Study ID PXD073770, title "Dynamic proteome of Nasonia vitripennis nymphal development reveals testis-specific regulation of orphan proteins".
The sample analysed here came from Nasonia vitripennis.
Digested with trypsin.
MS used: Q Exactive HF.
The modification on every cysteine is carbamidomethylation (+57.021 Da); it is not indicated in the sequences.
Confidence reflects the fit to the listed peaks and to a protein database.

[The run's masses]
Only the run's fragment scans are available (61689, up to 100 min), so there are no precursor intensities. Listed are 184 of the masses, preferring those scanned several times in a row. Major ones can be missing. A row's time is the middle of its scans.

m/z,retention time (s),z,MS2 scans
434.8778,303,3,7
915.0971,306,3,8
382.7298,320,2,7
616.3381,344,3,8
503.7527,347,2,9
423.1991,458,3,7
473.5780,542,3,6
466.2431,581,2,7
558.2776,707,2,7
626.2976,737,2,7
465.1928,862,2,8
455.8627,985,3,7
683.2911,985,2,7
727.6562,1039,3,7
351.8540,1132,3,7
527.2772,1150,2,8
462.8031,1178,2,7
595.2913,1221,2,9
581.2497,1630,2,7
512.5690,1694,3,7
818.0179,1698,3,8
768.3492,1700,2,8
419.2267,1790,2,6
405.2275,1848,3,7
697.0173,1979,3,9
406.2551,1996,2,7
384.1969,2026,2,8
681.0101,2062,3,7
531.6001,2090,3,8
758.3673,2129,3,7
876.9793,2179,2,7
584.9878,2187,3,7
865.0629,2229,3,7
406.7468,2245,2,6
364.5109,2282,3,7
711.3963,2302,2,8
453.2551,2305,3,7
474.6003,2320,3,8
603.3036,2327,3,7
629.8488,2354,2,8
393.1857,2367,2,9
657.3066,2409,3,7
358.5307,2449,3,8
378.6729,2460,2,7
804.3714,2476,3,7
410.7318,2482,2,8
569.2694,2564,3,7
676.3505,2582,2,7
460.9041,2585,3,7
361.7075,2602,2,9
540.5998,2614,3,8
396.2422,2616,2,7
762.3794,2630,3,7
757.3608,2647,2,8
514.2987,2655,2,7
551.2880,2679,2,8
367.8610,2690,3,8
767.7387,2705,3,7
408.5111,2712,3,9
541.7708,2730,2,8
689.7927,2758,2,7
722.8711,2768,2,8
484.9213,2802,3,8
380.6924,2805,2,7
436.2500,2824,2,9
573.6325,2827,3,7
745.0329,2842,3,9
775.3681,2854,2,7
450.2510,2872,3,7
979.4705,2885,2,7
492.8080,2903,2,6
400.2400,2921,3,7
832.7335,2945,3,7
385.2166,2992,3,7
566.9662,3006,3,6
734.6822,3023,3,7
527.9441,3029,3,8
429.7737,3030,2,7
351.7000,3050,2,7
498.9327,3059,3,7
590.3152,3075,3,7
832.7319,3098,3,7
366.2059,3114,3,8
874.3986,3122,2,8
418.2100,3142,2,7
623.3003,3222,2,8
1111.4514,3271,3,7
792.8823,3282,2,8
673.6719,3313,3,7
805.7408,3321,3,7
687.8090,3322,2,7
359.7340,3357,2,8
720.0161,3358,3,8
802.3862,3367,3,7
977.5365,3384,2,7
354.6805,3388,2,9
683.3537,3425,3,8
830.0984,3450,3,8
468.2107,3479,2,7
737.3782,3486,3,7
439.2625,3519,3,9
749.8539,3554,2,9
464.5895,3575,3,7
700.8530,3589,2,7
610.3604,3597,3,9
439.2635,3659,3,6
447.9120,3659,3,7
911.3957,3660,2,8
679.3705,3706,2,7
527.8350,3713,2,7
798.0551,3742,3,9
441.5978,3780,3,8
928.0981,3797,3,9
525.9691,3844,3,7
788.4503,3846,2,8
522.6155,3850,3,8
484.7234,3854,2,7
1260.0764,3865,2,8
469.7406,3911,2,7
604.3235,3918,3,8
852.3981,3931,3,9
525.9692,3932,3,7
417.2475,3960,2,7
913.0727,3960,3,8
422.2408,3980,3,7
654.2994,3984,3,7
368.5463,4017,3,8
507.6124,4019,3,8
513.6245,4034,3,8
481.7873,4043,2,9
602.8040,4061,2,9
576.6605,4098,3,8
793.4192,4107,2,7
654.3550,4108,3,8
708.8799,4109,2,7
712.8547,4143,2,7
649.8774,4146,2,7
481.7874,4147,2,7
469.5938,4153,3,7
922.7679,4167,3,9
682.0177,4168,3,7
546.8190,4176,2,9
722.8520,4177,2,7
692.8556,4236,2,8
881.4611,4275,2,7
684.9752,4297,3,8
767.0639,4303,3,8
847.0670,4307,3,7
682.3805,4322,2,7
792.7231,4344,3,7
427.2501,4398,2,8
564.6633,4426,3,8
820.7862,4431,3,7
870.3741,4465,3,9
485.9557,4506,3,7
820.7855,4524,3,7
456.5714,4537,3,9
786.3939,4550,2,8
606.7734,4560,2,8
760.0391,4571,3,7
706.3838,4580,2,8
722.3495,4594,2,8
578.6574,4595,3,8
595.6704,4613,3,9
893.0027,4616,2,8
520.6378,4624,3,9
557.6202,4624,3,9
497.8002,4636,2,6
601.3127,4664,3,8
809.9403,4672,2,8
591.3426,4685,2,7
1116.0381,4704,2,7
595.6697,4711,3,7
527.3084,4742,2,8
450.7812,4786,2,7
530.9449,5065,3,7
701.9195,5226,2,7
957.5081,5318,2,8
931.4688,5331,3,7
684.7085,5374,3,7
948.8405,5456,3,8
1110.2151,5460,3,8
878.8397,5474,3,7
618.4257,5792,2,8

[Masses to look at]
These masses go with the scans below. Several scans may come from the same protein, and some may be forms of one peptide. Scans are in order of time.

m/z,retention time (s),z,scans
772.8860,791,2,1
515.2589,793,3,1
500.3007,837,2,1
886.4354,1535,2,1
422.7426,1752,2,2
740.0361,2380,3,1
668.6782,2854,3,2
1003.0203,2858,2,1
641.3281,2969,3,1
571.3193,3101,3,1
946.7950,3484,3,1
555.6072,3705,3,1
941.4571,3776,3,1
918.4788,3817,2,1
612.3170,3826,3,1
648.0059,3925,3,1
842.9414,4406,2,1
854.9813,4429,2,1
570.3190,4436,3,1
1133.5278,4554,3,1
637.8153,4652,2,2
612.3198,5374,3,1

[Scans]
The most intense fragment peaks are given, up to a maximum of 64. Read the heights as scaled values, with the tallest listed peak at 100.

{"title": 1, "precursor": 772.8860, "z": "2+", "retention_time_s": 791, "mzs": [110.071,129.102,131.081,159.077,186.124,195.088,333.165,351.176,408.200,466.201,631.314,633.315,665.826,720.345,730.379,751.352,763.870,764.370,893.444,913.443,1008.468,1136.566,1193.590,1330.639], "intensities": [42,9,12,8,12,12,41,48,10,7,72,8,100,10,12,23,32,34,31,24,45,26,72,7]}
Fragment matches: y7+ at 631.314, y8+ at 730.379, y9+ at 893.444, y10+ at 1008.468, y11+ at 1136.566, y12+ at 1193.590, y13+ at 1330.639, y13++ at 665.826, b3+ at 351.176, b4+ at 408.200, b8+ at 913.443, b3-H2O+ at 333.165, b6-H2O+ at 633.315, a2+ at 186.124, p-NH3++ at 763.870, internal AS-CO at 131.081, internal AS at 159.077, internal HG at 195.088, Imm-H at 110.071, p-NH3++ M+1 at 764.370
Peptide call: NVHGKDYVPASGSGR selected as M+1
Assignment confidence: almost certain
Lower-ranked matches: none in contention
Protein: Bifunctional glutamate/proline--tRNA ligase (A0A7M7QFY7)

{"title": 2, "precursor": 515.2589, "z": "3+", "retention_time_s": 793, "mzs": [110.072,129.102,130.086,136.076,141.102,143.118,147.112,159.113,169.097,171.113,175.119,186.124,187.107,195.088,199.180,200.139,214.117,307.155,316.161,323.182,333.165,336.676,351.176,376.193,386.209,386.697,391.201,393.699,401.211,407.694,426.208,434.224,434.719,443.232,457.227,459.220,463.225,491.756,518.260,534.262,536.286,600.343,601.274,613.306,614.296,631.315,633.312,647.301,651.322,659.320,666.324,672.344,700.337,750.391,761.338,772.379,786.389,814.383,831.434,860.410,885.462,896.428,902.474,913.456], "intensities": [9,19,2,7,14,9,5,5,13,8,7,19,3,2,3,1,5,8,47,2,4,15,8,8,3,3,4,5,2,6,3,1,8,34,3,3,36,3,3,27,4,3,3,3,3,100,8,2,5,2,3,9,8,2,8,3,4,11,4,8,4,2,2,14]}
Fragment matches: y1+ at 175.119, y4+ at 376.193, y5+ at 463.225, y6+ at 534.262, y7+ at 631.315, y7++ at 316.161, b2+ at 214.117, b3+ at 351.176, b5+ at 536.286, b6+ at 651.322, b7+ at 814.383, b7++ at 407.694, b8+ at 913.456, b8++ at 457.227, b12++ at 613.306, y7-NH3+ at 614.296, y7-H2O++ at 307.155, b3-H2O+ at 333.165, b6-H2O+ at 633.312, b8-NH3+ at 896.428, a2+ at 186.124, a3+ at 323.182, a7+ at 786.389, a8+ at 885.462, p++ at 772.379, internal PA-CO at 141.102, internal PA at 169.097, internal HG at 195.088, Imm-H at 110.072, Imm-Y at 136.076
Peptide call: NVHGKDYVPASGSGR
Assignment confidence: almost certain
Lower-ranked matches: none in contention
Protein: Bifunctional glutamate/proline--tRNA ligase (A0A7M7QFY7)

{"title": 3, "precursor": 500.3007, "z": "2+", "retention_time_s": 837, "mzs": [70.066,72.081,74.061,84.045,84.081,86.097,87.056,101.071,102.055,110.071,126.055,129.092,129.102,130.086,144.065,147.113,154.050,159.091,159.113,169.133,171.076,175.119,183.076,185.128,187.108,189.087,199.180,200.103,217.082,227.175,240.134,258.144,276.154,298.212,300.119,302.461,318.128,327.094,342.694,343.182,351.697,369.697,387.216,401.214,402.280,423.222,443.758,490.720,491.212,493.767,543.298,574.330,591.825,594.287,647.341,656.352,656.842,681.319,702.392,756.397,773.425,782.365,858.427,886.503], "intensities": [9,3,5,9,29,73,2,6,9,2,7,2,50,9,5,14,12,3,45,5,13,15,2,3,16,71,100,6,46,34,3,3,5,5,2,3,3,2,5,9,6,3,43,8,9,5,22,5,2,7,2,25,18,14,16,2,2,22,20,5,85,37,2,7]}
Fragment matches: y1+ at 175.119, y3+ at 402.280, y5+ at 574.330, y6+ at 702.392, y6++ at 351.697, y7+ at 773.425, y7++ at 387.216, y8+ at 886.503, y8++ at 443.758, b2+ at 227.175, b3+ at 298.212, y6-H2O++ at 342.694, y6-NH3++ at 343.182, y7-NH3+ at 756.397, a2+ at 199.180, internal IA at 185.128, internal AQ at 200.103, Imm-V at 72.081, Imm-Q-NH3 at 84.045, Imm-K-NH3 at 84.081, Imm-L/I at 86.097, Imm-Q at 101.071
Peptide call: IIAQGDKVR
Assignment confidence: almost certain
Lower-ranked matches: none in contention
Protein: Bifunctional glutamate/proline--tRNA ligase (A0A7M7QFY7)
Another precursor seems to contribute: SETSGNFEK, 2+, precursor 499.72. Ions: y1+ at 147.113, b2+ at 217.082, y2+ at 276.154, b3+ at 318.128, y3+ at 423.222, y5+ at 594.287, y6+ at 681.319, y7+ at 782.365

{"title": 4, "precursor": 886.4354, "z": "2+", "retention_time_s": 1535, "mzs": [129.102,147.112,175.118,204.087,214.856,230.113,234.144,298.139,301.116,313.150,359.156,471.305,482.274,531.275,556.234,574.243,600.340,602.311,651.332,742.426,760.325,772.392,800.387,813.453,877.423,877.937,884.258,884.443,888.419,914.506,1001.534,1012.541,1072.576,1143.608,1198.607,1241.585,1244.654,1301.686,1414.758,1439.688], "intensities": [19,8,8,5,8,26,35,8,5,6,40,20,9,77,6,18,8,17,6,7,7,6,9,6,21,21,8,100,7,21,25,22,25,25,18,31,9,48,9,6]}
Fragment matches: y1+ at 147.112, y2+ at 234.144, y5+ at 531.275, y6+ at 602.311, y9+ at 884.443, y10+ at 1012.541, y11+ at 1198.607, y15++ at 800.387, b6+ at 574.243, b7+ at 760.325, b8+ at 888.419, b12+ at 1241.585, y1-H2O+ at 129.102, b4-H2O+ at 313.150, b6-H2O+ at 556.234, p-H2O++ at 877.423, internal PAE at 298.139, internal GQD at 301.116
Peptide call: ATTGQDWKPNAAPAESK
Assignment confidence: almost certain
Lower-ranked matches: none in contention
Protein: Bifunctional glutamate/proline--tRNA ligase (A0A7M7QFY7)
Another precursor seems to contribute: TQEIGTAASTAAAEPAKR, 2+, precursor 886.96. Ions: y1+ at 175.118, b2+ at 230.113, b3+ at 359.156, y4+ at 471.305, y5+ at 600.340, y8+ at 813.453, y9+ at 914.506, y10+ at 1001.534, y11+ at 1072.576, y12+ at 1143.608, y13+ at 1244.654, y15+ at 1414.758

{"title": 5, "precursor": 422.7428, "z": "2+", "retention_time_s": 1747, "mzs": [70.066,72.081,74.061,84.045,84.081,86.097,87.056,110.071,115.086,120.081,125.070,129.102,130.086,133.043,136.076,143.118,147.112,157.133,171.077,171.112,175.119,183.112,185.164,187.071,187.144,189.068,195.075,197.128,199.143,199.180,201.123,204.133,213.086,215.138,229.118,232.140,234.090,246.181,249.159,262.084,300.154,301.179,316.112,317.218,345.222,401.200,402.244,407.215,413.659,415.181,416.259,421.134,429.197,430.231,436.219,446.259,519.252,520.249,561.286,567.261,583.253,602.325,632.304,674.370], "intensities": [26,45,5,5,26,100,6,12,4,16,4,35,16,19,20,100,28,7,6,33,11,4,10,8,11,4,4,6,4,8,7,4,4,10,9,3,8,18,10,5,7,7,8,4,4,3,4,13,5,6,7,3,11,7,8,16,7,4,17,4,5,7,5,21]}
Fragment matches: y1+ at 147.112, y2+ at 246.181, y4+ at 446.259, y5+ at 561.286, y6+ at 674.370, b2+ at 171.112, y1-H2O+ at 129.102, y1-NH3+ at 130.086, a2+ at 143.118, internal DA at 187.071, internal ID-CO at 201.123, internal ID at 229.118, internal IDA at 300.154, internal DAE at 316.112, internal DAEV at 415.181, internal IDAE at 429.197, Imm-V at 72.081, Imm-E-H2O at 84.045, Imm-K-NH3 at 84.081, Imm-L/I at 86.097
Peptide call: AVIDAEVK
Assignment confidence: almost certain
Lower-ranked matches: none in contention
Protein: Bifunctional glutamate/proline--tRNA ligase (A0A7M7QFY7)

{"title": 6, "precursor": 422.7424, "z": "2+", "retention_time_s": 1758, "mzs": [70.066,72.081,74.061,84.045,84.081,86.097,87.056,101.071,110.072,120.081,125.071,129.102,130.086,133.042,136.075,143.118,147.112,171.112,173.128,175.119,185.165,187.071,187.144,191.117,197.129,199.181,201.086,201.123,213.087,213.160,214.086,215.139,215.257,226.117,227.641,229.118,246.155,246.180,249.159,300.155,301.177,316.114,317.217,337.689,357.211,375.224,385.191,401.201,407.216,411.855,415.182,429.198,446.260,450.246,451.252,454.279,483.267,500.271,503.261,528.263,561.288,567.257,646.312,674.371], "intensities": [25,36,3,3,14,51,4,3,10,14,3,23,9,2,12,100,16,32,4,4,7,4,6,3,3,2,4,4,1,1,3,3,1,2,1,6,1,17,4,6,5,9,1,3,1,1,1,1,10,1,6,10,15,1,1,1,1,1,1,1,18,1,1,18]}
Same precursor as scan 5 and at about the same time. Shared peaks include scan 5's b2+, y1+, y2+, y4+, y5+ and y6+.
Fragment matches: y1+ at 147.112, y2+ at 246.180, y3+ at 375.224, y4+ at 446.260, y5+ at 561.288, y6+ at 674.371, y6++ at 337.689, b2+ at 171.112, y1-H2O+ at 129.102, y1-NH3+ at 130.086, y3-H2O+ at 357.211, a2+ at 143.118, internal VI-CO at 185.165, internal DA at 187.071, internal AE at 201.086, internal ID-CO at 201.123, internal VI at 213.160, internal ID at 229.118, internal IDA at 300.155, internal DAE at 316.114, internal DAEV at 415.182, internal IDAE at 429.198, Imm-V at 72.081, Imm-E-H2O at 84.045, Imm-K-NH3 at 84.081, Imm-L/I at 86.097
Peptide call: AVIDAEVK
Assignment confidence: almost certain
Lower-ranked matches: none in contention
Protein: Bifunctional glutamate/proline--tRNA ligase (A0A7M7QFY7)

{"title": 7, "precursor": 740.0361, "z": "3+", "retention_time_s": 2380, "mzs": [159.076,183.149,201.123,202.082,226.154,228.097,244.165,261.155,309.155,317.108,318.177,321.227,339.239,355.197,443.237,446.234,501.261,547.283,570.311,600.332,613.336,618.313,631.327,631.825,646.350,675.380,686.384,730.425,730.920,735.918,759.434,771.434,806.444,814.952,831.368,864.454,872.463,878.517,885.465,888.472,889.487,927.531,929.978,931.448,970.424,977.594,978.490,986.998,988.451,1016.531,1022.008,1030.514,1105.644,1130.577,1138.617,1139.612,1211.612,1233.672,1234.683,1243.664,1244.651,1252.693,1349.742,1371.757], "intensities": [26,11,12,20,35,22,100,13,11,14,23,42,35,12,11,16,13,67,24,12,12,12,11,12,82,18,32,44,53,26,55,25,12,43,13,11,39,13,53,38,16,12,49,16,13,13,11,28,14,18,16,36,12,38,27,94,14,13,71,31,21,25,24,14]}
Fragment matches: y2+ at 261.155, y3+ at 318.177, y4+ at 446.234, y5+ at 547.283, y6+ at 646.350, y7+ at 759.434, y8+ at 888.472, y9+ at 1016.531, y10+ at 1130.577, y11+ at 1243.664, y12+ at 1371.757, y12++ at 686.384, y13++ at 735.918, y14++ at 771.434, y15++ at 814.952, y16++ at 872.463, y17++ at 929.978, y18++ at 986.998, y19++ at 1030.514, b2+ at 159.076, y15-NH3++ at 806.444, y18-NH3++ at 978.490, y19-NH3++ at 1022.008, b3-H2O+ at 228.097, internal VT at 201.123, internal SN at 202.082, internal SND at 317.108
Peptide call: ASSNDDSAVKINQEIVTQGNK
Assignment confidence: almost certain
Lower-ranked matches: none in contention
Protein: Bifunctional glutamate/proline--tRNA ligase (A0A7M7QFY7)

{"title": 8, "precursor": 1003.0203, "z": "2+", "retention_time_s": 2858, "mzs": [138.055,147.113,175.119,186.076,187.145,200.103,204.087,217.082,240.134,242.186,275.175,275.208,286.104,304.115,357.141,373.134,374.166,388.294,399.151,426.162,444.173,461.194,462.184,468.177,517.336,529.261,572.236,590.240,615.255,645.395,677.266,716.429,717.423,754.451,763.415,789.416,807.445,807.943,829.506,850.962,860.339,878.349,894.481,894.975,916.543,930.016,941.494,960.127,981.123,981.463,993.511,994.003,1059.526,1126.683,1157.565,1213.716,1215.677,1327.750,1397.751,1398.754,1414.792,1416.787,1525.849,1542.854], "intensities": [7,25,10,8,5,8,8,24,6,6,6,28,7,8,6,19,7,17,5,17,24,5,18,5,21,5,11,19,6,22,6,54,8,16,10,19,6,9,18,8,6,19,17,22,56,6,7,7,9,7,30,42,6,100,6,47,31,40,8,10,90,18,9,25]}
Fragment matches: y1+ at 147.113, y2+ at 275.208, y3+ at 388.294, y4+ at 517.336, y5+ at 645.395, y6+ at 716.429, y7+ at 829.506, y8+ at 916.543, y10+ at 1126.683, y11+ at 1213.716, y12+ at 1327.750, y13+ at 1414.792, y14+ at 1542.854, y15++ at 807.445, y16++ at 850.962, y17++ at 894.481, b2+ at 217.082, b3+ at 304.115, b5+ at 462.184, b6+ at 590.240, b7+ at 677.266, b9+ at 878.349, y13-NH3+ at 1397.751, y14-NH3++ at 763.415, b3-H2O+ at 286.104, b4-H2O+ at 373.134, b5-H2O+ at 444.173, b6-H2O+ at 572.236, b9-H2O+ at 860.339, p-H2O++ at 993.511, p-NH3++ at 994.003, internal AQ at 200.103, internal IK at 242.186, internal SSAQ at 374.166, y15++ M+1 at 807.943, y17++ M+1 at 894.975, y13-NH3+ M+1 at 1398.754
Peptide call: SESSAQSNSPISLAQEIKK selected as M+1
Assignment confidence: almost certain
Lower-ranked matches: none in contention
Protein: Bifunctional glutamate/proline--tRNA ligase (A0A7M7QFY7)

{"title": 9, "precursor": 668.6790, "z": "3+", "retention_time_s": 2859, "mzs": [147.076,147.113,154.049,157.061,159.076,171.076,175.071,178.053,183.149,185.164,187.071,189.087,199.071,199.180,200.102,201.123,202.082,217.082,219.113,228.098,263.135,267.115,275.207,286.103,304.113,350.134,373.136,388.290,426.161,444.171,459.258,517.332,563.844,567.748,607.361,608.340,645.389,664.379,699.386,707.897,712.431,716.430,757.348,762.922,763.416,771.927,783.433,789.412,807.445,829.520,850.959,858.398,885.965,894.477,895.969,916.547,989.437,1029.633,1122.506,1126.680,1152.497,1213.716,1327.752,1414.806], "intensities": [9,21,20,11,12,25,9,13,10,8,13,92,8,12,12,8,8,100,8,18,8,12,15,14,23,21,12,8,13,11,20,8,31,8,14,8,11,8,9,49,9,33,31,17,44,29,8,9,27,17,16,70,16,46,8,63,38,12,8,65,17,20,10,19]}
Fragment matches: y1+ at 147.113, y2+ at 275.207, y3+ at 388.290, y4+ at 517.332, y5+ at 645.389, y6+ at 716.430, y7+ at 829.520, y8+ at 916.547, y9+ at 1029.633, y10+ at 1126.680, y10++ at 563.844, y11+ at 1213.716, y11++ at 607.361, y12+ at 1327.752, y12++ at 664.379, y13++ at 707.897, y14++ at 771.927, y15++ at 807.445, y16++ at 850.959, y17++ at 894.477, b2+ at 217.082, b3+ at 304.113, y13-NH3++ at 699.386, y14-H2O++ at 762.922, y14-NH3++ at 763.416, y17-NH3++ at 885.965, b2-H2O+ at 199.071, b3-H2O+ at 286.103, b4-H2O+ at 373.136, b5-H2O+ at 444.171, a2+ at 189.087, internal SS-CO at 147.076, internal SS-H2O at 157.061, internal SA at 159.076, internal SS at 175.071, internal AQ at 200.102, internal IS at 201.123, internal SN at 202.082
Peptide call: SESSAQSNSPISLAQEIKK
Assignment confidence: almost certain
Lower-ranked matches: none in contention
Protein: Bifunctional glutamate/proline--tRNA ligase (A0A7M7QFY7)

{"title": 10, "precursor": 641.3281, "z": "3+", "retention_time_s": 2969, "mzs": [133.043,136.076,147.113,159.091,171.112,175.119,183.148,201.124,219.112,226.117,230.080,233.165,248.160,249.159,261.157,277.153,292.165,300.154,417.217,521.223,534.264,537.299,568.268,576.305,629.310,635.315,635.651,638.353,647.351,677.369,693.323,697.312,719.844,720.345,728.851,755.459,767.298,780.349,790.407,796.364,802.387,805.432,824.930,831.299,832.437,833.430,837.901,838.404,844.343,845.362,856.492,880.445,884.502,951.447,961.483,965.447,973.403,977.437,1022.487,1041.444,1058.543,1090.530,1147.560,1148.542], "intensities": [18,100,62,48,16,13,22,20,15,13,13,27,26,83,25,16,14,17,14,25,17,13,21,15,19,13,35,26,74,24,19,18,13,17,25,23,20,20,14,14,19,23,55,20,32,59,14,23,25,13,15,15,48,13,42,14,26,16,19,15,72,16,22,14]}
Fragment matches: y1+ at 147.113, y2+ at 248.160, y5+ at 537.299, y6+ at 638.353, y8+ at 832.437, b4+ at 534.264, b5+ at 647.351, b6+ at 833.430, b6++ at 417.217, b7+ at 961.483, b8+ at 1090.530, b9+ at 1147.560, b11++ at 693.323, b12++ at 728.851, b13++ at 802.387, b14++ at 837.901, y11-H2O++ at 629.310, b12-H2O++ at 719.844, b12-NH3++ at 720.345, a6+ at 805.432, p-H2O+++ at 635.315, p-NH3+++ at 635.651, Imm-W at 159.091, b14++ M+1 at 838.404
Peptide call: TREFLWQEGHTAFATK
Assignment confidence: highly likely
Lower-ranked matches: none in contention
Protein: Bifunctional glutamate/proline--tRNA ligase (A0A7M7QFY7)

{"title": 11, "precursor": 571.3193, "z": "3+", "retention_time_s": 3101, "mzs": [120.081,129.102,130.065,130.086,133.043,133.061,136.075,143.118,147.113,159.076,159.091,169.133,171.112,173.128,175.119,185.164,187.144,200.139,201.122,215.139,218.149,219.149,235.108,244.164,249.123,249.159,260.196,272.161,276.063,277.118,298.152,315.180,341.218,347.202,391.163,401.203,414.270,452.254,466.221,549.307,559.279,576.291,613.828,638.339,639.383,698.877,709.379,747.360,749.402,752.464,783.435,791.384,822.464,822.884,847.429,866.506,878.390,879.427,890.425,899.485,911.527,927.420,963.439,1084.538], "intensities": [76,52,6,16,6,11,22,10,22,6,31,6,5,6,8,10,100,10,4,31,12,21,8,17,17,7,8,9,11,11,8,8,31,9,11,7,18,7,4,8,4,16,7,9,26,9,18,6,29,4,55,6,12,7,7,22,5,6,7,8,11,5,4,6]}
Fragment matches: y1+ at 147.113, y2+ at 218.149, y4+ at 414.270, y8+ at 783.435, y9+ at 911.527, y10++ at 549.307, y11++ at 613.828, y13++ at 698.877, y14++ at 749.402, b2+ at 215.139, y1-H2O+ at 129.102, y1-NH3+ at 130.086, y2-H2O+ at 200.139, y2-NH3+ at 201.122, a2+ at 187.144, internal LTG at 272.161, internal TGLE at 401.203, Imm-W at 159.091
Peptide call: TLTGLEWKPNSAPVAK
Assignment confidence: almost certain
Lower-ranked matches: none in contention
Protein: Bifunctional glutamate/proline--tRNA ligase (A0A7M7QFY7)

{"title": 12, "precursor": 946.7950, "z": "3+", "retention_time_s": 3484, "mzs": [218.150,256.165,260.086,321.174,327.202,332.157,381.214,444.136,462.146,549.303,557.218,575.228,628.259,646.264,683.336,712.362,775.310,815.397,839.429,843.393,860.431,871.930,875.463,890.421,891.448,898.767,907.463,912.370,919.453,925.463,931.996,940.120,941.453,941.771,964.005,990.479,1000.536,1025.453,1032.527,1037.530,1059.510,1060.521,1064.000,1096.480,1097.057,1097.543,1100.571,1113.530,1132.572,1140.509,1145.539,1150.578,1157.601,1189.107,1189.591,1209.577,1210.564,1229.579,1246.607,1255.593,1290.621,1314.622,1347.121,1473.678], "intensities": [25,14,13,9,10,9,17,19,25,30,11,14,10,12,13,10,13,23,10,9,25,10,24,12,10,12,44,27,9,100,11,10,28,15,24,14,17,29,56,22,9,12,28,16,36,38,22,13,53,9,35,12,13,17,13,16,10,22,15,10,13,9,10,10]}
Fragment matches: y2+ at 218.150, y3+ at 381.214, y5+ at 549.303, y6+ at 712.362, y9+ at 1059.510, y13+ at 1473.678, y14++ at 815.397, y15++ at 871.930, y16++ at 907.463, y17++ at 964.005, y18++ at 1032.527, y19++ at 1097.057, y20++ at 1132.572, y21++ at 1189.107, y22++ at 1246.607, y23+++ at 860.431, y24+++ at 898.767, b3+ at 260.086, b5+ at 462.146, b6+ at 575.228, b7+ at 646.264, b8+ at 775.310, b9+ at 912.370, b10+ at 1025.453, b11+ at 1096.480, b12+ at 1209.577, b13++ at 683.336, b17++ at 890.421, b19++ at 990.479, b20++ at 1064.000, b21++ at 1145.539, b23++ at 1229.579, y8-NH3+ at 941.453, y16-CH4SO++ at 875.463, y17-CH4SO++ at 931.996, y18-CH4SO++ at 1000.536, y20-CH4SO++ at 1100.571, b5-H2O+ at 444.136, b6-H2O+ at 557.218, b7-H2O+ at 628.259, internal YPA at 332.157, y9+ M+1 at 1060.521
Peptide call: SGDSDLAEHIAIRPTSETVM(ox)YPAYAK
Assignment confidence: almost certain
Lower-ranked matches: none in contention
Protein: Bifunctional glutamate/proline--tRNA ligase (A0A7M7QFY7)

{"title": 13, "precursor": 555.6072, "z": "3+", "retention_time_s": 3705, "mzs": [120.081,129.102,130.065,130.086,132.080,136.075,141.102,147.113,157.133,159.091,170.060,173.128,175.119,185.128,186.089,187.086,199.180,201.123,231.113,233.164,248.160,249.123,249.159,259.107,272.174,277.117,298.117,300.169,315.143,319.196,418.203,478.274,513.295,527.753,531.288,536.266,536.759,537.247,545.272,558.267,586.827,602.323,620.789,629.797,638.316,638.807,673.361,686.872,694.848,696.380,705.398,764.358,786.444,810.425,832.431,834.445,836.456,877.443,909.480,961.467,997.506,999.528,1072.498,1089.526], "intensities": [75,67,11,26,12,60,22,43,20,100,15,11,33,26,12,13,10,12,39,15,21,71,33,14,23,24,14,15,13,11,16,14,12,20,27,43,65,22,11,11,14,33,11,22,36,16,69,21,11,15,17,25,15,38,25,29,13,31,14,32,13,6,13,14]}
Against scan 10, the neutral mass is about 257.16 Da lighter. Recurring here: that scan's y1+, y2+ and y8+.
Fragment matches: y1+ at 147.113, y2+ at 248.160, y3+ at 319.196, y8+ at 832.431, y9+ at 961.467, y10+ at 1089.526, y10++ at 545.272, y11++ at 638.316, y12++ at 694.848, b2+ at 277.117, y1-H2O+ at 129.102, y1-NH3+ at 130.086, y10-NH3+ at 1072.498, y10-H2O++ at 536.266, y10-NH3++ at 536.759, y11-NH3++ at 629.797, b2-H2O+ at 259.107, b4-H2O+ at 558.267, a2+ at 249.123, internal LW-CO at 272.174, internal LW at 300.169, internal WQ at 315.143, Imm-F at 120.081, Imm-W at 159.091
Peptide call: EFLWQEGHTAFATK
Assignment confidence: almost certain
Lower-ranked matches: none in contention
Protein: Bifunctional glutamate/proline--tRNA ligase (A0A7M7QFY7)

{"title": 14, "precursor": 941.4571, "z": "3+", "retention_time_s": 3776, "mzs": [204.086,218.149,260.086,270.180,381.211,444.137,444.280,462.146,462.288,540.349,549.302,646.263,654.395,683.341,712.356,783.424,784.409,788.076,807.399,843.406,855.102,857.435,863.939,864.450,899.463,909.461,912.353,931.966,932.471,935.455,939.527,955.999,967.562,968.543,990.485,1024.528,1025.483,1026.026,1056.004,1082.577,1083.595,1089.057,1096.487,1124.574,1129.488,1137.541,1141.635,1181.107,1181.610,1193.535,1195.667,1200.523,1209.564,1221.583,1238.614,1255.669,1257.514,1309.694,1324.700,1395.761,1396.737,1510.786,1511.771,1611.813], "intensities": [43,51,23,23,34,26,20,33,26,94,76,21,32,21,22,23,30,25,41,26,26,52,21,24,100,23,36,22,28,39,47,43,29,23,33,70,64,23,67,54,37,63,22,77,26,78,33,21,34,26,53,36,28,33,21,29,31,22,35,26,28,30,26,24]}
Against scan 12, this peptide measures about 16.01 Da lighter. Recurring here: that scan's b11+, b12+, b13++, b19++, y2+, y3+, y5+ and y6+. Moved by the same mass, divided by the ion's charge: scan 12's b20++ to 1056.004, b21++ to 1137.541, b23++ to 1221.583, y14++ to 807.399, y15++ to 863.939.
Fragment matches: y2+ at 218.149, y3+ at 381.211, y5+ at 549.302, y6+ at 712.356, y7+ at 843.406, y14++ at 807.399, y15++ at 863.939, y16++ at 899.463, y17++ at 955.999, y18++ at 1024.528, y19++ at 1089.057, y20++ at 1124.574, y21++ at 1181.107, y22++ at 1238.614, y23+++ at 855.102, b3+ at 260.086, b5+ at 462.146, b7+ at 646.263, b9+ at 912.353, b11+ at 1096.487, b12+ at 1209.564, b13++ at 683.341, b19++ at 990.485, b20++ at 1056.004, b21++ at 1137.541, b23++ at 1221.583, b5-H2O+ at 444.137, p-H2O+++ at 935.455, y21++ M+1 at 1181.610
Peptide call: SGDSDLAEHIAIRPTSETVMYPAYAK
Assignment confidence: almost certain
Lower-ranked matches: none in contention
Protein: Bifunctional glutamate/proline--tRNA ligase (A0A7M7QFY7)
Another precursor seems to contribute: GVLTDAELDALENPPKAK, 2+, precursor 941.01. Ions: b3+ at 270.180, y5+ at 540.349, y6+ at 654.395, y10+ at 1082.577, y11+ at 1195.667, y12+ at 1324.700, y15+ at 1611.813

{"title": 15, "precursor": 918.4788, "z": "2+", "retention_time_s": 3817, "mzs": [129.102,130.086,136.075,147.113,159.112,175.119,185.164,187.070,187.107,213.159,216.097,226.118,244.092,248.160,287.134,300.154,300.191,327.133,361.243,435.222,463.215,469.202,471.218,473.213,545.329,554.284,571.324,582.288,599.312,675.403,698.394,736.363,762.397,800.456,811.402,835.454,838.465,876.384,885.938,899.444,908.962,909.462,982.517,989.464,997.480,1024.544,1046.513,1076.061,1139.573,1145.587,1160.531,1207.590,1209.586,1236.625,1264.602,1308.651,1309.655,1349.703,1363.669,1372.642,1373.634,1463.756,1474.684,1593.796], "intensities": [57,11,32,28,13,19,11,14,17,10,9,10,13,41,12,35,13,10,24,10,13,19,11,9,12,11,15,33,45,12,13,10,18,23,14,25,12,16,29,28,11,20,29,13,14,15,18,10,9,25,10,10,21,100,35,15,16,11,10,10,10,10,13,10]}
Fragment matches: y1+ at 147.113, y2+ at 248.160, y3+ at 361.243, y6+ at 675.403, y7+ at 838.465, y8+ at 1024.544, y9+ at 1139.573, y10+ at 1236.625, y11+ at 1349.703, y12+ at 1463.756, b5+ at 599.312, b7+ at 811.402, b8+ at 997.480, b9+ at 1160.531, b12+ at 1474.684, y1-H2O+ at 129.102, y1-NH3+ at 130.086, b2-NH3+ at 226.118, b4-NH3+ at 469.202, b5-NH3+ at 582.288, p-H2O++ at 908.962, p-NH3++ at 909.462, internal VI-CO at 185.164, internal VI at 213.159, internal SQ at 216.097, internal NE at 244.092, internal NENL at 471.218, Imm-Y at 136.075
Peptide call: KNENLPDWYSQVITK selected as M+1
Assignment confidence: almost certain
Lower-ranked matches: none in contention
Protein: Bifunctional glutamate/proline--tRNA ligase (A0A7M7QFY7)

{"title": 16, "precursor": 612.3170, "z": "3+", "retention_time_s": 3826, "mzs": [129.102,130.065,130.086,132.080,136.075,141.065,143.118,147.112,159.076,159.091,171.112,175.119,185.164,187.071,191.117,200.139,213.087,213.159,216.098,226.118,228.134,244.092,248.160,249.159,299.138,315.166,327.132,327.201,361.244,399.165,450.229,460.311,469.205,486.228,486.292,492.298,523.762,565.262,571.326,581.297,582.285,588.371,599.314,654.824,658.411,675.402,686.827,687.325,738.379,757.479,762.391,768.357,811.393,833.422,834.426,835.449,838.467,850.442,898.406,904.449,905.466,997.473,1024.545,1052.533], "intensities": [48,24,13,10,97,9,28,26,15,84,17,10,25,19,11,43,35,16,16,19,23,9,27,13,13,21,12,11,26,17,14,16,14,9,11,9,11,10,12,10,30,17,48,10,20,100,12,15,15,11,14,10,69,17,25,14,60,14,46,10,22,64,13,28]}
Fragment matches: y1+ at 147.112, y2+ at 248.160, y3+ at 361.244, y4+ at 460.311, y5+ at 588.371, y6+ at 675.402, y7+ at 838.467, y8+ at 1024.545, b4+ at 486.228, b5+ at 599.314, b7+ at 811.393, b8+ at 997.473, y1-H2O+ at 129.102, y1-NH3+ at 130.086, b2-NH3+ at 226.118, b4-NH3+ at 469.205, b5-NH3+ at 582.285, internal VI-CO at 185.164, internal NL-CO at 200.139, internal PD at 213.087, internal VI at 213.159, internal SQ at 216.098, internal NL at 228.134, internal NE at 244.092, internal SQV at 315.166, internal PDW at 399.165, Imm-Y at 136.075, Imm-W at 159.091
Peptide call: KNENLPDWYSQVITK
Assignment confidence: almost certain
Lower-ranked matches: none in contention
Protein: Bifunctional glutamate/proline--tRNA ligase (A0A7M7QFY7)

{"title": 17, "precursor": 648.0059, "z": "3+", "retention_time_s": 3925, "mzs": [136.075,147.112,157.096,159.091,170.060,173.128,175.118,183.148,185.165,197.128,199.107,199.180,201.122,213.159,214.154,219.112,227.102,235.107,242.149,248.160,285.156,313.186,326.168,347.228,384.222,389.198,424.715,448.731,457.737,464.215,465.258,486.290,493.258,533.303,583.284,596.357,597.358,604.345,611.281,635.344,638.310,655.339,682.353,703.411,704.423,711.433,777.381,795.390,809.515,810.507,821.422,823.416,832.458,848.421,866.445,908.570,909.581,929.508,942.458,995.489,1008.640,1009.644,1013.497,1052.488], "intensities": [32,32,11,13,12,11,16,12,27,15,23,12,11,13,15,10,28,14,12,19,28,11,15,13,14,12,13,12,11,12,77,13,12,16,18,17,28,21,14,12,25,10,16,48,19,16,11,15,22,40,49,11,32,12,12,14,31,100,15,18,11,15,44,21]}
Fragment matches: y1+ at 147.112, y2+ at 248.160, y3+ at 347.228, y4+ at 533.303, y5+ at 604.345, y6+ at 703.411, y7+ at 832.458, y8+ at 929.508, y8++ at 465.258, b7+ at 795.390, b8+ at 942.458, b9+ at 1013.497, b7-H2O+ at 777.381, b7-H2O++ at 389.198, b9-H2O+ at 995.489, internal PEV at 326.168, internal PEVAW at 583.284, internal PEVAWV at 682.353, Imm-W at 159.091
Peptide call: EKTHIADFAPEVAWVTK
Assignment confidence: almost certain
Lower-ranked matches: none in contention
Protein: Bifunctional glutamate/proline--tRNA ligase (A0A7M7QFY7)

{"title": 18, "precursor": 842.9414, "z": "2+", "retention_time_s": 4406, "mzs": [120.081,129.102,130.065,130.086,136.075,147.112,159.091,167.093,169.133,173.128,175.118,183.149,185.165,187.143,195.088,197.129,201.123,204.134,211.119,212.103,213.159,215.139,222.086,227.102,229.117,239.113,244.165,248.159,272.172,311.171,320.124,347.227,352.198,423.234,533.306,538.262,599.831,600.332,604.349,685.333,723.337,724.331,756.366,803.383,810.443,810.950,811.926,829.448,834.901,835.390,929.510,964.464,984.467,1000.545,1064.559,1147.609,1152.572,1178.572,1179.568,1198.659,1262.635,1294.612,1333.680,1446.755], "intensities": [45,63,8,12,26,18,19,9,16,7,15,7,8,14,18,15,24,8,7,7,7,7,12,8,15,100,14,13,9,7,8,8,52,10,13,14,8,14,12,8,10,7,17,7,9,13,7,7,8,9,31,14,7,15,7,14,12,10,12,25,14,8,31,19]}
Compared with scan 17, this peptide measures about 257.13 Da lighter. Recurring here: that scan's y1+, y2+, y3+, y4+, y5+ and y8+. Moved by the same mass: that scan's b7+ to 538.262 (b5+ here), b8+ to 685.333 (b6+ here), b9+ to 756.366 (b7+ here).
Fragment matches: y1+ at 147.112, y2+ at 248.159, y3+ at 347.227, y4+ at 533.306, y5+ at 604.349, y8+ at 929.510, y9+ at 1000.545, y10+ at 1147.609, y11+ at 1262.635, y12+ at 1333.680, y13+ at 1446.755, b2+ at 239.113, b3+ at 352.198, b4+ at 423.234, b5+ at 538.262, b6+ at 685.333, b7+ at 756.366, b11+ at 1152.572, y1-H2O+ at 129.102, y1-NH3+ at 130.086, b9-H2O+ at 964.464, a2+ at 211.119, internal VT-CO at 173.128, internal VT at 201.123, internal PE at 227.102, internal EV at 229.117, Imm-F at 120.081, Imm-W at 159.091
Peptide call: THIADFAPEVAWVTK
Assignment confidence: almost certain
Lower-ranked matches: none in contention
Protein: Bifunctional glutamate/proline--tRNA ligase (A0A7M7QFY7)

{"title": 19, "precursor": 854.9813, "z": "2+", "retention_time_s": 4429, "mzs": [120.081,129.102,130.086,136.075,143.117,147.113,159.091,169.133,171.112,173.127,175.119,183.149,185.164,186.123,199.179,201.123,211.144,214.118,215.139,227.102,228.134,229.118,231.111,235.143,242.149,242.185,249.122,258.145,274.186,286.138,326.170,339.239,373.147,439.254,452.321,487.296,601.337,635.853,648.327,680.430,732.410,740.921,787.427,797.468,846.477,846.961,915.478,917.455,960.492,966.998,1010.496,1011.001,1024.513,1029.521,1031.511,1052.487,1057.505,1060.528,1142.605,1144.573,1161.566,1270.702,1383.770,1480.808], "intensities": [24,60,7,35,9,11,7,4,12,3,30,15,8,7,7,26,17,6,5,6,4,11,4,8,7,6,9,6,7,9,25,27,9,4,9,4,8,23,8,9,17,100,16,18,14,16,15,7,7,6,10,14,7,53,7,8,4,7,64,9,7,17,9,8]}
Fragment matches: y1+ at 175.119, y2+ at 274.186, y4+ at 487.296, y5+ at 601.337, y6+ at 787.427, y7+ at 915.478, y8+ at 1029.521, y9+ at 1142.605, y10+ at 1270.702, y10++ at 635.853, y11+ at 1383.770, y12++ at 740.921, y13++ at 797.468, b2+ at 229.118, b3+ at 326.170, b4+ at 439.254, b6+ at 680.430, y12-NH3++ at 732.410, a2+ at 201.123, internal LP-CO at 183.149, internal NV-CO at 186.123, internal LP at 211.144, internal NV at 214.118, internal LN at 228.134, internal LK at 242.185, internal PLK at 339.239, internal LPLK at 452.321, Imm-W at 159.091
Peptide call: DLPLKLNQWNNVVR
Assignment confidence: almost certain
Lower-ranked matches: none in contention
Protein: Bifunctional glutamate/proline--tRNA ligase (A0A7M7QFY7)

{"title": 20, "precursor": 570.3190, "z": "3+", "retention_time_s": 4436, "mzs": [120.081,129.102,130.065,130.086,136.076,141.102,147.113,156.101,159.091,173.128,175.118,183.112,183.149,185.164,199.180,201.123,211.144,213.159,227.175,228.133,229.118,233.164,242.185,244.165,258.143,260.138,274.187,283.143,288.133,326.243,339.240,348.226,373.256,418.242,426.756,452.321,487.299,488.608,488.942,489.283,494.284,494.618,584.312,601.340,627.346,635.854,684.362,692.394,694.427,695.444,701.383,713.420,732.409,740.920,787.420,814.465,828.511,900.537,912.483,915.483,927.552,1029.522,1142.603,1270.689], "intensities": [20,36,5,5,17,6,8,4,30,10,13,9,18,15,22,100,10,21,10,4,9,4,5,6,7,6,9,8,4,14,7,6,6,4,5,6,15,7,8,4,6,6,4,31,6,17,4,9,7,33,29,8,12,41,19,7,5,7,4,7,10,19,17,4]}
Same neutral mass as scan 19, at another charge and at about the same time. Recurring here: scan 19's y5+, y6+, y7+, y8+, y9+, y10+, y10++ and y12++.
Fragment matches: y1+ at 175.118, y2+ at 274.187, y3+ at 373.256, y4+ at 487.299, y5+ at 601.340, y6+ at 787.420, y7+ at 915.483, y8+ at 1029.522, y9+ at 1142.603, y10+ at 1270.689, y10++ at 635.854, y11++ at 692.394, y12++ at 740.920, y12+++ at 494.284, b2+ at 229.118, y5-NH3+ at 584.312, y10-NH3++ at 627.346, y12-NH3++ at 732.409, a2+ at 201.123, internal LP-CO at 183.149, internal LP at 211.144, internal LN at 228.133, internal LK at 242.185, internal PLK at 339.240, internal LPLK at 452.321, internal PLKLNQ at 694.427, Imm-W at 159.091, y12+++ M+1 at 494.618
Peptide call: DLPLKLNQWNNVVR
Assignment confidence: almost certain
Lower-ranked matches: none in contention
Protein: Bifunctional glutamate/proline--tRNA ligase (A0A7M7QFY7)

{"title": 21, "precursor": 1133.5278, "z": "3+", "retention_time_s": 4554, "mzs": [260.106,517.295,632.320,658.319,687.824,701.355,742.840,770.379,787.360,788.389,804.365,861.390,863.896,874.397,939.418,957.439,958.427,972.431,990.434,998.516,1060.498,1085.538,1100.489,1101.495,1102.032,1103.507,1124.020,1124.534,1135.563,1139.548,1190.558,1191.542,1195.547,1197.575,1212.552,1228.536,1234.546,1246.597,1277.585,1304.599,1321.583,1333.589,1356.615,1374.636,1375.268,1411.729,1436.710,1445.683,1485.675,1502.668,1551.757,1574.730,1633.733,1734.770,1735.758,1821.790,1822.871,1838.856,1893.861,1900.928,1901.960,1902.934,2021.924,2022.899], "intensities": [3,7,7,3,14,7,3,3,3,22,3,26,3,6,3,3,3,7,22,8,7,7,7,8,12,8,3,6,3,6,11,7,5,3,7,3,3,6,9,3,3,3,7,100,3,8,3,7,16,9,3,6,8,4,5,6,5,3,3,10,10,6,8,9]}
Fragment matches: y4+ at 517.295, y5+ at 632.320, y7+ at 804.365, y8+ at 861.390, y9+ at 990.434, y10+ at 1103.507, y11+ at 1190.558, y12+ at 1277.585, y13+ at 1374.636, y13++ at 687.824, y14+ at 1502.668, y15+ at 1633.733, y16+ at 1734.770, y17+ at 1821.790, y24++ at 1304.599, b6+ at 701.355, b7+ at 788.389, b9+ at 998.516, b10+ at 1085.538, b13+ at 1445.683, b14+ at 1574.730, b17+ at 1893.861, b18+ at 2021.924, y7-NH3+ at 787.360, y9-H2O+ at 972.431, y13-H2O+ at 1356.615, y14-NH3+ at 1485.675, y14-H2O++ at 742.840, b7-H2O+ at 770.379, b11-NH3+ at 1228.536, internal MQ at 260.106, internal PLSCTV at 658.319, y16+ M+1 at 1735.758
Peptide call: LTGKDWSPLSCTVESTMQPSSIEGGDDLEQK selected as M+3
Assignment confidence: almost certain
Lower-ranked matches: none in contention
Protein: Bifunctional glutamate/proline--tRNA ligase (A0A7M7QFY7)

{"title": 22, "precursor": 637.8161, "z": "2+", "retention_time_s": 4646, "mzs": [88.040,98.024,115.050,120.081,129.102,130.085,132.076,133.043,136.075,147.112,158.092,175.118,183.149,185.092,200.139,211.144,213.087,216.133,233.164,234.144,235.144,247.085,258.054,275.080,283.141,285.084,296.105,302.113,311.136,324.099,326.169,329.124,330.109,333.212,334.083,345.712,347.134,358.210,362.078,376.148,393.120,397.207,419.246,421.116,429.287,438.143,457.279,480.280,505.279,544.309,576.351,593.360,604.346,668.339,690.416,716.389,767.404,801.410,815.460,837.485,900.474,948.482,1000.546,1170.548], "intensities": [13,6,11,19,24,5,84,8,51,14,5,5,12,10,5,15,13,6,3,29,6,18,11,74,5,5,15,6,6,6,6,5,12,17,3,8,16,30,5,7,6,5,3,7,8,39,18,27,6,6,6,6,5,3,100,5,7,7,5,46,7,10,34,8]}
Fragment matches: y1+ at 147.112, y2+ at 234.144, y3+ at 333.212, y4+ at 480.280, y5+ at 593.360, y6+ at 690.416, y6++ at 345.712, y7+ at 837.485, y7++ at 419.246, y8+ at 1000.546, b2+ at 275.080, b3+ at 438.143, y1-H2O+ at 129.102, y1-NH3+ at 130.085, y2-H2O+ at 216.133, b2-NH3+ at 258.054, b3-NH3+ at 421.116, a2+ at 247.085, internal PI-CO at 183.149, internal PI at 211.144, internal YF-CO at 283.141, internal CY-CO at 296.105, internal YF at 311.136, internal CY at 324.099, internal FPI at 358.210, internal PIFV at 457.279, internal FPIF at 505.279, internal PIFVS at 544.309, Imm-F at 120.081, Imm-C(cam) at 133.043, Imm-Y at 136.075
Peptide call: NCYFPIFVSK
Assignment confidence: almost certain
Lower-ranked matches: none in contention
Protein: Bifunctional glutamate/proline--tRNA ligase (A0A7M7QFY7)
Another precursor seems to contribute: DPIFYQLYSK, 2+, precursor 637.33. Ions: b2+ at 213.087, b3+ at 326.169, y3+ at 397.207, y6+ at 801.410, y7+ at 948.482

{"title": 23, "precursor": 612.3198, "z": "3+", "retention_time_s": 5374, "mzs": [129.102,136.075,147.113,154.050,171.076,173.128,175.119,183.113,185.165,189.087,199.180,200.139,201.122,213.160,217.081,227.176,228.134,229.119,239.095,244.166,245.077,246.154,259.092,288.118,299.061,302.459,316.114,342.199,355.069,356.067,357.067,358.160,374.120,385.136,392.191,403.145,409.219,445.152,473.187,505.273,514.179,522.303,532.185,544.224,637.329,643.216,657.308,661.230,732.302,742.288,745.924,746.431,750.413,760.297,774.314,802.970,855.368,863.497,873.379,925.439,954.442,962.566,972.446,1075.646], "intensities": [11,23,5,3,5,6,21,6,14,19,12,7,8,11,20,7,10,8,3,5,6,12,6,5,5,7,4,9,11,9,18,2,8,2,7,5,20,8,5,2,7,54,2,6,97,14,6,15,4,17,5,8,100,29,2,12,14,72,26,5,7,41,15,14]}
Fragment matches: y1+ at 175.119, y2+ at 246.154, y3+ at 409.219, y4+ at 522.303, y5+ at 637.329, y6+ at 750.413, y7+ at 863.497, y8+ at 962.566, y9+ at 1075.646, b2+ at 217.081, b3+ at 288.118, b4+ at 403.145, b5+ at 532.185, b6+ at 661.230, b7+ at 760.297, b8+ at 873.379, b9+ at 972.446, y3-NH3+ at 392.191, y4-NH3+ at 505.273, b4-H2O+ at 385.136, b5-H2O+ at 514.179, b6-H2O+ at 643.216, b7-H2O+ at 742.288, b8-H2O+ at 855.368, b9-H2O+ at 954.442, a2+ at 189.087, a7+ at 732.302, internal VL-CO at 185.165, internal IL-CO at 199.180, internal EV-CO at 201.122, internal VL at 213.160, internal IL at 227.176, internal EV at 229.119, internal DE at 245.077, internal EE at 259.092, internal EAD at 316.114, internal EVL at 342.199, internal EEV at 358.160, internal DEE at 374.120, internal EADE at 445.152, internal DEEV at 473.187, Imm-Y at 136.075
Peptide call: SEADEEVLVILDLYAR
Assignment confidence: almost certain
Lower-ranked matches: none in contention
Protein: Bifunctional glutamate/proline--tRNA ligase (A0A7M7QFY7)

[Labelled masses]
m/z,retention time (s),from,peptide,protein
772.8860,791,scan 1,NVHGKDYVPASGSGR selected as M+1,Bifunctional glutamate/proline--tRNA ligase (A0A7M7QFY7)
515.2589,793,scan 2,NVHGKDYVPASGSGR,Bifunctional glutamate/proline--tRNA ligase (A0A7M7QFY7)
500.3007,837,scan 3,IIAQGDKVR,Bifunctional glutamate/proline--tRNA ligase (A0A7M7QFY7)
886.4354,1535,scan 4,ATTGQDWKPNAAPAESK,Bifunctional glutamate/proline--tRNA ligase (A0A7M7QFY7)
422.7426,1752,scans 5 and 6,AVIDAEVK,Bifunctional glutamate/proline--tRNA ligase (A0A7M7QFY7)
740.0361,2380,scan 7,ASSNDDSAVKINQEIVTQGNK,Bifunctional glutamate/proline--tRNA ligase (A0A7M7QFY7)
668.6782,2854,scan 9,SESSAQSNSPISLAQEIKK,Bifunctional glutamate/proline--tRNA ligase (A0A7M7QFY7)
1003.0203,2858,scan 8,SESSAQSNSPISLAQEIKK selected as M+1,Bifunctional glutamate/proline--tRNA ligase (A0A7M7QFY7)
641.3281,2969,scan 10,TREFLWQEGHTAFATK,Bifunctional glutamate/proline--tRNA ligase (A0A7M7QFY7)
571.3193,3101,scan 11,TLTGLEWKPNSAPVAK,Bifunctional glutamate/proline--tRNA ligase (A0A7M7QFY7)
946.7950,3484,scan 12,SGDSDLAEHIAIRPTSETVM(ox)YPAYAK,Bifunctional glutamate/proline--tRNA ligase (A0A7M7QFY7)
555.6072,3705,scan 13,EFLWQEGHTAFATK,Bifunctional glutamate/proline--tRNA ligase (A0A7M7QFY7)
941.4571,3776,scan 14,SGDSDLAEHIAIRPTSETVMYPAYAK,Bifunctional glutamate/proline--tRNA ligase (A0A7M7QFY7)
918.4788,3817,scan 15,KNENLPDWYSQVITK selected as M+1,Bifunctional glutamate/proline--tRNA ligase (A0A7M7QFY7)
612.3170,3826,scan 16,KNENLPDWYSQVITK,Bifunctional glutamate/proline--tRNA ligase (A0A7M7QFY7)
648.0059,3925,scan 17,EKTHIADFAPEVAWVTK,Bifunctional glutamate/proline--tRNA ligase (A0A7M7QFY7)
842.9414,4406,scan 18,THIADFAPEVAWVTK,Bifunctional glutamate/proline--tRNA ligase (A0A7M7QFY7)
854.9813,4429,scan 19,DLPLKLNQWNNVVR,Bifunctional glutamate/proline--tRNA ligase (A0A7M7QFY7)
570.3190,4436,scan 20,DLPLKLNQWNNVVR,Bifunctional glutamate/proline--tRNA ligase (A0A7M7QFY7)
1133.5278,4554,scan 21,LTGKDWSPLSCTVESTMQPSSIEGGDDLEQK selected as M+3,Bifunctional glutamate/proline--tRNA ligase (A0A7M7QFY7)
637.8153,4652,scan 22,NCYFPIFVSK,Bifunctional glutamate/proline--tRNA ligase (A0A7M7QFY7)
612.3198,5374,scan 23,SEADEEVLVILDLYAR,Bifunctional glutamate/proline--tRNA ligase (A0A7M7QFY7)

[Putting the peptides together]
- Scans 1, 2, 3, 4, 5, 6, 7, 8, 9, 10, 11, 12, 13, 14, 15, 16, 17, 18, 19, 20, 21, 22 and 23: 17 peptides of Bifunctional glutamate/proline--tRNA ligase (A0A7M7QFY7). These scans cover residues 893-913, 943-959, 989-996, 1007-1041, 1076-1115, 1143-1157, 1207-1221, 1262-1271, 1277-1319, 1326-1339 and 1351-1382 of its 1706 residues.